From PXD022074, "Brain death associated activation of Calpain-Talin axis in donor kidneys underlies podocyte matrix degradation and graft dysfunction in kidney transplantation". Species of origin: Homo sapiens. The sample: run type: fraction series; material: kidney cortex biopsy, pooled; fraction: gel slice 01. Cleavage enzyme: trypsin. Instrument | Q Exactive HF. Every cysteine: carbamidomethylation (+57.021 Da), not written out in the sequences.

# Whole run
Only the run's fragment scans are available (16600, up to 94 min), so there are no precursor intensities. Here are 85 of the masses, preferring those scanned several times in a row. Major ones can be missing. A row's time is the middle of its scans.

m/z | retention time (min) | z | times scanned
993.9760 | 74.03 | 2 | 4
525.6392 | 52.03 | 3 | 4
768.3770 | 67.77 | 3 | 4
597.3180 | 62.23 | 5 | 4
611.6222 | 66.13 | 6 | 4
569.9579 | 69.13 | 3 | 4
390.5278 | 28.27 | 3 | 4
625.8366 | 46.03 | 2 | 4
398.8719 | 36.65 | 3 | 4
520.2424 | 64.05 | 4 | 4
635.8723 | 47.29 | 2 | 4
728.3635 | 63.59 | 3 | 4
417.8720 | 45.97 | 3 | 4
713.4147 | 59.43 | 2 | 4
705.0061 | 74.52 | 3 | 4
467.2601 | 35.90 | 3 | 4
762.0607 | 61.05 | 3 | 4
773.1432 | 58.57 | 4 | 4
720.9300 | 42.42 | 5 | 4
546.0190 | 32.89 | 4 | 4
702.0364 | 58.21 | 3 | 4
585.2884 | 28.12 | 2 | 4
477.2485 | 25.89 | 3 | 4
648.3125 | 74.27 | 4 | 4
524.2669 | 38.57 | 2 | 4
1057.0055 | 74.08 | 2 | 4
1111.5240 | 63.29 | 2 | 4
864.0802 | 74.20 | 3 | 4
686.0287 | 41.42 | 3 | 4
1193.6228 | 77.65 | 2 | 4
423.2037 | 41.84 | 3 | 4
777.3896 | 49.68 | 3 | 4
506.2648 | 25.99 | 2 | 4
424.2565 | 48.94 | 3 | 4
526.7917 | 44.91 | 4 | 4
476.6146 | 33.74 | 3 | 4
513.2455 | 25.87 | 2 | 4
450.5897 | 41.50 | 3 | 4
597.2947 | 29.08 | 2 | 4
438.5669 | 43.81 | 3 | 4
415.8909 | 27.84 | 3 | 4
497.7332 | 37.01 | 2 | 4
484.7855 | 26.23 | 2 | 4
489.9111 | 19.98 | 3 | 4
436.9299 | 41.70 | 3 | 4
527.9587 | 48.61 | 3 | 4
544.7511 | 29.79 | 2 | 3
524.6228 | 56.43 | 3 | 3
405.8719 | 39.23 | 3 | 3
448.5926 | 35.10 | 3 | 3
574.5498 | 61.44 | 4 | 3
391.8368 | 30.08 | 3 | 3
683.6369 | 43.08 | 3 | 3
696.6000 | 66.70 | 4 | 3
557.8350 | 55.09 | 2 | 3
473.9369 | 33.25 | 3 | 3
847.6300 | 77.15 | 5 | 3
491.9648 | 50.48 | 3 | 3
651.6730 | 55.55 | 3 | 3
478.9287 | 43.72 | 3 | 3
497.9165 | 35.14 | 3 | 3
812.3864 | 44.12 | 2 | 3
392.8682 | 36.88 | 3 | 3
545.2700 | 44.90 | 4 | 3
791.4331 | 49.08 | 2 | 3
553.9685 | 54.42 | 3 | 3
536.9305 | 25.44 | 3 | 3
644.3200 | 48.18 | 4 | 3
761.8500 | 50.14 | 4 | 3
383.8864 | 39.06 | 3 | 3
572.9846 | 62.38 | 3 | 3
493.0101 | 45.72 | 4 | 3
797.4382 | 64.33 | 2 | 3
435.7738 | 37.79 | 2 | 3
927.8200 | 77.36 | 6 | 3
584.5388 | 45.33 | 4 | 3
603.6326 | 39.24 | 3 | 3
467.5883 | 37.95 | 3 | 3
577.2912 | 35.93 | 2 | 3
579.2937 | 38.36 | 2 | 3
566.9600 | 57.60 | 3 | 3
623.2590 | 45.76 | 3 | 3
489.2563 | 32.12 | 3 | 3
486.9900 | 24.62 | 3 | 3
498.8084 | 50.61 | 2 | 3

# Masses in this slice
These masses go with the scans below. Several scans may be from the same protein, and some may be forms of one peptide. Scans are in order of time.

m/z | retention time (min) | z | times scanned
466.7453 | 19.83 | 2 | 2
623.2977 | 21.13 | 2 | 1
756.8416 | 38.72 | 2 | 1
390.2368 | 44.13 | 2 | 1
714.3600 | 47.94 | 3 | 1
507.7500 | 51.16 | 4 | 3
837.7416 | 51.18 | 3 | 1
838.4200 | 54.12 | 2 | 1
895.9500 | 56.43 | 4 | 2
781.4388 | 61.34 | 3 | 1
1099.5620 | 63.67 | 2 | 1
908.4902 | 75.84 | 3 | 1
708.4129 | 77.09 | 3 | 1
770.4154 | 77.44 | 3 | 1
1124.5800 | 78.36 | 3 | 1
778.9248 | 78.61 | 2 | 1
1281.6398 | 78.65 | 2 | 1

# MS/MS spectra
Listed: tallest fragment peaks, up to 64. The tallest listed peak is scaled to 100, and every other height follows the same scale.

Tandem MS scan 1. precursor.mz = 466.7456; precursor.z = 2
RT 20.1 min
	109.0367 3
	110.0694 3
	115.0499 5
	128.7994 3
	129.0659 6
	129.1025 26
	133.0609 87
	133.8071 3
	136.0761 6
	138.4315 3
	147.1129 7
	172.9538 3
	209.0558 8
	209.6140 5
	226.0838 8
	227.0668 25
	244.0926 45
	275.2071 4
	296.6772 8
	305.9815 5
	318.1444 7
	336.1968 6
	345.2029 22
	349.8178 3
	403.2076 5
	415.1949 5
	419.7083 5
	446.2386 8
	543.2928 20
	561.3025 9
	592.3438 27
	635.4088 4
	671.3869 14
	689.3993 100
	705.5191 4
Candidates, best first:
- DQPPGYKK: good, 90%
Protein: Maltase-glucoamylase (MGAM, O43451)
What each peak is:
- 147.1129: y(1)
- 275.2071: y(2)
- 592.3438: y(5)
- 296.6772: y(5)++
- 689.3993: y(6)
- 345.2029: y(6)++
- 244.0926: b(2)
- 129.1025: y(1)-H2O
- 226.0838: b(2)-H2O
- 227.0668: b(2)-NH3
- 318.1444: internal PGY
- 415.1949: internal PPGY
- 446.2386: internal PGYK
- 543.2928: internal PPGYK
- 136.0761: imm. Y

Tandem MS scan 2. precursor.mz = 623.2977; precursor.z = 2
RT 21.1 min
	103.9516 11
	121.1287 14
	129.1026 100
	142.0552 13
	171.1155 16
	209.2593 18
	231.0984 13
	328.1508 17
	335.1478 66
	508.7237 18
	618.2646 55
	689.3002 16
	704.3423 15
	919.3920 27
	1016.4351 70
Candidates, best first:
- KTPTEAPADCR: firm, 99%
Protein: E3 ubiquitin-protein ligase HUWE1 (HUWE1, Q7Z6Z7)
What each peak is:
- 335.1478: y(2)
- 618.2646: y(5)
- 689.3002: y(6)
- 919.3920: y(8)
- 1016.4351: y(9)
- 508.7237: y(9)++
- 231.0984: internal TE
- 328.1508: internal PTE

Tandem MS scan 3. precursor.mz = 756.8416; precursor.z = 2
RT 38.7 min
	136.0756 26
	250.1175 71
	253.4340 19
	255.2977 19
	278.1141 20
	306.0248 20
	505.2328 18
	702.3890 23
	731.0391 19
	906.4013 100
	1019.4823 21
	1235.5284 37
Candidates, best first:
- NYDTICQINSER: good, 90%
Protein: Dystonin (DST, Q03001)
What each peak is:
- 505.2328: y(4)
- 906.4013: y(7)
- 1019.4823: y(8)
- 278.1141: b(2)
- 250.1175: a(2)
- 136.0756: imm. Y

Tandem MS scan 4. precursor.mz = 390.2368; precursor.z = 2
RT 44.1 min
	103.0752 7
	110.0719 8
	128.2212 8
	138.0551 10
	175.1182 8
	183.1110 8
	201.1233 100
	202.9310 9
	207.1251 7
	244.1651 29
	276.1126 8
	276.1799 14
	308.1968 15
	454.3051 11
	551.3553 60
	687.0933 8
Candidates, best first:
- DLPPLPK: good, 90%
Protein: Inter-alpha-trypsin inhibitor heavy chain H5 (ITIH5, Q86UX2)
What each peak is:
- 244.1651: y(2)
- 454.3051: y(4)
- 551.3553: y(5)
- 276.1799: y(5)++
- 201.1233: a(2)
- 308.1968: internal LPP

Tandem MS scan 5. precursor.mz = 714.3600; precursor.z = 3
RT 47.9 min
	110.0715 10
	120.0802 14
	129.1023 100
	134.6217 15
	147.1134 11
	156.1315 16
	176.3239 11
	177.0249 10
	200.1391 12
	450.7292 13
Candidates, best first:
- KKFYIFSQFM(+15.99)YDEHIK via the M+1 peak: tentative, 45%
- something unlisted: tentative, 55%
Protein: WASH complex subunit 4 (WASHC4, Q2M389), if the peptide is right
What each peak is:
- 147.1134: y(1)
- 129.1023: b(2)++
- 110.0715: imm. H
- 120.0802: imm. F

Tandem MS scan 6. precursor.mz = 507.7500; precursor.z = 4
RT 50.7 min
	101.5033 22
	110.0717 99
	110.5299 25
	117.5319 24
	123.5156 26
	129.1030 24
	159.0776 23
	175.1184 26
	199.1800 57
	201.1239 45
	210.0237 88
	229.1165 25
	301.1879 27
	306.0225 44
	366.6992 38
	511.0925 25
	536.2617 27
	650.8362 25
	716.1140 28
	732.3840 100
Candidates, best first: no confident match

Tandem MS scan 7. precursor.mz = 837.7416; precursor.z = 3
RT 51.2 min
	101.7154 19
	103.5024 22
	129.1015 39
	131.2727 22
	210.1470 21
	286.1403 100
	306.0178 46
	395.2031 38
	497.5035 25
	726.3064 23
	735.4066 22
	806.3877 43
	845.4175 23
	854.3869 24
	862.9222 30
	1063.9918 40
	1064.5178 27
Candidates, best first:
- ADVVESWIGEKENSLKTDDYGR: good, 90%
Protein: Spectrin alpha chain, non-erythrocytic 1 (SPTAN1, Q13813)
What each peak is:
- 395.2031: y(3)
- 726.3064: y(6)
- 854.3869: y(7)
- 806.3877: y(14)++
- 862.9222: y(15)++
- 1063.9918: y(18)++
- 286.1403: b(3)

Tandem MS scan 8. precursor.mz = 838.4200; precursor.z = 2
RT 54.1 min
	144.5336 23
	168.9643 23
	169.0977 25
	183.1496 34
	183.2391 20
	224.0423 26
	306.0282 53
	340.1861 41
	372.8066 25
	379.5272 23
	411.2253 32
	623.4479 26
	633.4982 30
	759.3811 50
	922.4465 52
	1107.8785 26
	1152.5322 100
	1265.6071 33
Candidates, best first:
- APLEITEYPCVEVR: good, 90%
Protein: Ankyrin-2 (ANK2, Q01484)
What each peak is:
- 759.3811: y(6)
- 922.4465: y(7)
- 1152.5322: y(9)
- 1265.6071: y(10)
- 169.0977: b(2)
- 411.2253: b(4)
- 340.1861: internal PLE

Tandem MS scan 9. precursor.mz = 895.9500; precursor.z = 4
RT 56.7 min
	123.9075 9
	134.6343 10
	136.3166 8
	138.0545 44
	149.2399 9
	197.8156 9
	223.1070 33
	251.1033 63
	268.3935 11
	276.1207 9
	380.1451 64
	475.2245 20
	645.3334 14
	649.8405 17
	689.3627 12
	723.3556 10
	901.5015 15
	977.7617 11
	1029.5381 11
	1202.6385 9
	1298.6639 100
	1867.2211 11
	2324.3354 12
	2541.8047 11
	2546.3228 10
Candidates, best first: unidentified

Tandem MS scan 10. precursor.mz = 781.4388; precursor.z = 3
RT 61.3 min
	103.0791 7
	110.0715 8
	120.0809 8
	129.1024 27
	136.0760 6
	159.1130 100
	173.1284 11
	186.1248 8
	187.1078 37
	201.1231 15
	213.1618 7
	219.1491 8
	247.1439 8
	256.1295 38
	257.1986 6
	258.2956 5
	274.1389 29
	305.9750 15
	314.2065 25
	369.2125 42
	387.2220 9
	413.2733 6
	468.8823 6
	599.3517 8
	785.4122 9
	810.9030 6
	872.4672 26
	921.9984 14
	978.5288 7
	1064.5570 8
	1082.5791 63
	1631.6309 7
Candidates, best first:
- SVSLIVFLTDGKPTVGETHTLK: good, 90%
Protein: Inter-alpha-trypsin inhibitor heavy chain H5 (ITIH5, Q86UX2)
What each peak is:
- 599.3517: y(5)
- 785.4122: y(7)
- 1082.5791: y(10)
- 921.9984: y(17)++
- 187.1078: b(2)
- 274.1389: b(3)
- 387.2220: b(4)
- 129.1024: y(1)-H2O
- 256.1295: b(3)-H2O
- 369.2125: b(4)-H2O
- 159.1130: a(2)
- 173.1284: internal SL-CO
- 186.1248: internal GK
- 201.1231: internal SL
- 219.1491: internal VF-CO
- 247.1439: internal VF
- 314.2065: internal SLI
- 413.2733: internal VSLI
- 110.0715: imm. H
- 120.0809: imm. F

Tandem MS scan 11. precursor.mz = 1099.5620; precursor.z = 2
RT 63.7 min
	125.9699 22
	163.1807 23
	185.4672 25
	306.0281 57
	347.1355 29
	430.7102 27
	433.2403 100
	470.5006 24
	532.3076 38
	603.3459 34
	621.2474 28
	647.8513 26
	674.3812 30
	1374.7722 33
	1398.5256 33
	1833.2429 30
Candidates, best first:
- VSQM(+15.99)AQYFEPLTLAAVGAASK: good, 90%
Protein: Talin-1 (TLN1, Q9Y490)
What each peak is:
- 433.2403: y(5)
- 532.3076: y(6)
- 603.3459: y(7)
- 674.3812: y(8)
- 1374.7722: y(14)
- 347.1355: internal QM(+15.99)A

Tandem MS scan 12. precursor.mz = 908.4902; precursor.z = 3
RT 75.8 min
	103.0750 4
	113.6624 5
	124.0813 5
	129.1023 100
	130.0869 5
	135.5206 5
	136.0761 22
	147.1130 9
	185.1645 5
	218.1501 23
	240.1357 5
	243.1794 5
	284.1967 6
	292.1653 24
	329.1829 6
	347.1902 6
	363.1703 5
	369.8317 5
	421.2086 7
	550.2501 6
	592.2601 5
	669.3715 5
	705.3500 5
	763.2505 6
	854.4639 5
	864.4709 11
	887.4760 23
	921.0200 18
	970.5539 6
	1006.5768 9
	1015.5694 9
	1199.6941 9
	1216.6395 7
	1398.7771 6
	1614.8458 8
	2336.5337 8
Candidates, best first:
- YKEEYAVLISEAQAIKADLAAVEAK: firm, 99%
Protein: Cytoplasmic dynein 1 heavy chain 1 (DYNC1H1, Q14204)
What each peak is:
- 147.1130: y(1)
- 218.1501: y(2)
- 347.1902: y(3)
- 887.4760: y(9)
- 1015.5694: y(10)
- 1199.6941: y(12)
- 1398.7771: y(14)
- 1614.8458: y(16)
- 864.4709: y(17)++
- 921.0200: y(18)++
- 970.5539: y(19)++
- 1216.6395: y(23)++
- 292.1653: b(2)
- 421.2086: b(3)
- 550.2501: b(4)
- 129.1023: y(1)-H2O
- 130.0869: y(1)-NH3
- 329.1829: y(3)-H2O
- 284.1967: internal AVL
- 136.0761: imm. Y

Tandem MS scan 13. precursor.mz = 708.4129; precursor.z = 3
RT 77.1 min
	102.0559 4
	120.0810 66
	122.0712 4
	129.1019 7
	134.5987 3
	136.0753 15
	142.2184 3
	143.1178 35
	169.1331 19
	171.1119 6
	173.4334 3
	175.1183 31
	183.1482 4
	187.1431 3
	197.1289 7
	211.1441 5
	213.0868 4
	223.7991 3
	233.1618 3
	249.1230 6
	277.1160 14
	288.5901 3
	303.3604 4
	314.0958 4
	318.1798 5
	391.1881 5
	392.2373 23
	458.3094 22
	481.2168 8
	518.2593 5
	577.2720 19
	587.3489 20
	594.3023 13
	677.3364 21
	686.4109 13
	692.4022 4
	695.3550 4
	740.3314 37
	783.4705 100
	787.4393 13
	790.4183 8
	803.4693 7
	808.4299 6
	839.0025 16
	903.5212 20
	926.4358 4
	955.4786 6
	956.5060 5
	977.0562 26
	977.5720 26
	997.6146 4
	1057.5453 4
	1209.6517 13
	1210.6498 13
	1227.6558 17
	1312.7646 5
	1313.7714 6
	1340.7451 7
Candidates, best first:
- GIFEALRPLETLPVEGLIR: firm, 99%
Protein: Cytoplasmic dynein 1 heavy chain 1 (DYNC1H1, Q14204)
What each peak is:
- 175.1183: y(1)
- 458.3094: y(4)
- 587.3489: y(5)
- 686.4109: y(6)
- 783.4705: y(7)
- 392.2373: y(7)++
- 839.0025: y(15)++
- 903.5212: y(16)++
- 977.0562: y(17)++
- 171.1119: b(2)
- 318.1798: b(3)
- 518.2593: b(5)
- 787.4393: b(7)
- 1227.6558: b(11)
- 1340.7451: b(12)
- 1209.6517: b(11)-H2O
- 1210.6498: b(11)-NH3
- 143.1178: a(2)
- 1312.7646: a(12)
- 169.1331: internal PV-CO
- 183.1482: internal PL-CO
- 197.1289: internal PV
- 211.1441: internal PL
- 249.1230: internal FE-CO
- 277.1160: internal FE
- 102.0559: imm. E
- 120.0810: imm. F
- 1313.7714: a(12) iso1

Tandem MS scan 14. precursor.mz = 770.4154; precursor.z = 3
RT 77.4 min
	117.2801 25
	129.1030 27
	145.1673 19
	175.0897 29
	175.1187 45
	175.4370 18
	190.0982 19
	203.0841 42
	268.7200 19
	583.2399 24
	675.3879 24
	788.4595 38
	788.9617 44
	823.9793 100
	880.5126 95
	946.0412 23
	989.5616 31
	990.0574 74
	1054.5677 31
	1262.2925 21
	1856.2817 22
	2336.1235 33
Candidates, best first:
- MAESMLAILCHILRGEPVIR: good, 90%
Protein: E3 ubiquitin-protein ligase HUWE1 (HUWE1, Q7Z6Z7)
What each peak is:
- 175.1187: y(1)
- 788.4595: y(13)++
- 823.9793: y(14)++
- 880.5126: y(15)++
- 946.0412: y(16)++
- 989.5616: y(17)++
- 203.0841: b(2)
- 175.0897: a(2)
- 788.9617: y(13)++ iso1

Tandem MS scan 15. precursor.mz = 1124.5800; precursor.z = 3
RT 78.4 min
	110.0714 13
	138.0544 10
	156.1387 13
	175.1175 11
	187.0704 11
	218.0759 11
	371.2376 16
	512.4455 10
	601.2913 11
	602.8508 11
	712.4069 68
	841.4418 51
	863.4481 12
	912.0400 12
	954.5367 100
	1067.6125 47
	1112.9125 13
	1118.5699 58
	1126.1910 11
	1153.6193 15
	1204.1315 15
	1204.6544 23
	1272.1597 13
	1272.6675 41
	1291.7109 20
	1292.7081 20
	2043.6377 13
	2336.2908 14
Candidates, best first:
- EGISQEALHTQ(+0.98)MLTAVQEISHLIEPLANAAR: tentative, 40%
- EGISQEALHTQMLTAVQ(+0.98)EISHLIEPLANAAR: tentative, 40%
- something unlisted: speculative, 20%
Protein: Talin-1 (TLN1, Q9Y490), if the peptide is right
What each peak is (first sequence):
- 175.1175: y(1)
- 712.4069: y(7)
- 841.4418: y(8)
- 954.5367: y(9)
- 1067.6125: y(10)
- 602.8508: y(11)++
- 1291.7109: y(12)
- 1153.6193: y(21)++
- 1204.1315: y(22)++
- 1272.6675: y(23)++
- 187.0704: b(2)
- 1118.5699: prec-H2O+++
- 110.0714: imm. H
- 1292.7081: y(12) iso1

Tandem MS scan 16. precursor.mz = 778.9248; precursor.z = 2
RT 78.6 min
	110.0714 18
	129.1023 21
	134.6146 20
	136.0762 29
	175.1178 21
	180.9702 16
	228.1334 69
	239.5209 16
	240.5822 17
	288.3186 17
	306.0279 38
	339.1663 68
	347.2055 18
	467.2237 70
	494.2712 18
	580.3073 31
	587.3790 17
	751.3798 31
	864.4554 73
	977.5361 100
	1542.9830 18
Candidates, best first:
- (-17.03)-QQVQILLQEFATR: firm, 99%
Protein: Dystonin (DST, Q03001)
What each peak is:
- 175.1178: y(1)
- 347.2055: y(3)
- 494.2712: y(4)
- 751.3798: y(6)
- 864.4554: y(7)
- 977.5361: y(8)
- 339.1663: b(3)
- 467.2237: b(4)
- 580.3073: b(5)
- 228.1334: internal QV

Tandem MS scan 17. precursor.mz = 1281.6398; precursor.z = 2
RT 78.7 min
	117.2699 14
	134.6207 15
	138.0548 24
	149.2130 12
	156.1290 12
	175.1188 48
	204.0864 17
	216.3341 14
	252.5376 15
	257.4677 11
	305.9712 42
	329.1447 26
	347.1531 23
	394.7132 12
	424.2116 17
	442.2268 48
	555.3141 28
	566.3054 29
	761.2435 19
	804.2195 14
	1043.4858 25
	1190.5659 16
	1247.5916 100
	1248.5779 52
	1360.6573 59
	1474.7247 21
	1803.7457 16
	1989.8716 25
Candidates, best first:
- STGTIIWDSQLLGFTFNDMFIR: good, 90%
Protein: Maltase-glucoamylase (MGAM, O43451)
What each peak is:
- 175.1188: y(1)
- 566.3054: y(4)
- 1043.4858: y(8)
- 1190.5659: y(9)
- 1247.5916: y(10)
- 1360.6573: y(11)
- 347.1531: b(4)
- 329.1447: b(4)-H2O
- 442.2268: b(5)-H2O
- 555.3141: b(6)-H2O

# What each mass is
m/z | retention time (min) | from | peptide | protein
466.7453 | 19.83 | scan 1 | DQPPGYKK | MGAM
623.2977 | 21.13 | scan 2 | KTPTEAPADCR | HUWE1
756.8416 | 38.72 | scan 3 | NYDTICQINSER | DST
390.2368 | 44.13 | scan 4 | DLPPLPK | ITIH5
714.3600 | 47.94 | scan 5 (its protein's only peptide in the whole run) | KKFYIFSQFM(+15.99)YDEHIK via the M+1 peak (only a guess) | WASHC4, if the peptide is right (rests on one peptide)
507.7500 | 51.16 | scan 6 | not assigned | -
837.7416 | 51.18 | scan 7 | ADVVESWIGEKENSLKTDDYGR | SPTAN1
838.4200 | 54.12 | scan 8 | APLEITEYPCVEVR | ANK2
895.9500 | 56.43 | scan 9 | not assigned | -
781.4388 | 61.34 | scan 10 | SVSLIVFLTDGKPTVGETHTLK | ITIH5
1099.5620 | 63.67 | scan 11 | VSQM(+15.99)AQYFEPLTLAAVGAASK | TLN1
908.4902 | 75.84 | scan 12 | YKEEYAVLISEAQAIKADLAAVEAK | DYNC1H1
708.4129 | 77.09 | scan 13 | GIFEALRPLETLPVEGLIR | DYNC1H1
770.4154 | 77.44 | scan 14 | MAESMLAILCHILRGEPVIR | HUWE1
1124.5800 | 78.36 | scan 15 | EGISQEALHTQ(+0.98)MLTAVQEISHLIEPLANAAR (only a guess) | TLN1, if the peptide is right
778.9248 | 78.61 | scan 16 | (-17.03)-QQVQILLQEFATR | DST
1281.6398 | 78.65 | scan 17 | STGTIIWDSQLLGFTFNDMFIR | MGAM

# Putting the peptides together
- Scans 1 and 17: 2 peptides of Maltase-glucoamylase (MGAM, O43451). These scans cover residues 1157-1164 and 1996-2017 of its 2753 residues.
- Scans 2 and 14: 2 peptides of E3 ubiquitin-protein ligase HUWE1 (HUWE1, Q7Z6Z7). These scans cover residues 10-20 and 1269-1288 of its 4374 residues.
- Scans 3 and 16: 2 peptides of Dystonin (DST, Q03001). These scans cover residues 4666-4678 and 5917-5928 of its 7570 residues.
- Scans 4 and 10: 2 peptides of Inter-alpha-trypsin inhibitor heavy chain H5 (ITIH5, Q86UX2). These scans cover residues 288-294 and 397-418 of its 942 residues.
- Scans 12 and 13: 2 peptides of Cytoplasmic dynein 1 heavy chain 1 (DYNC1H1, Q14204). These scans cover residues 2805-2823 and 3447-3471 of its 4646 residues.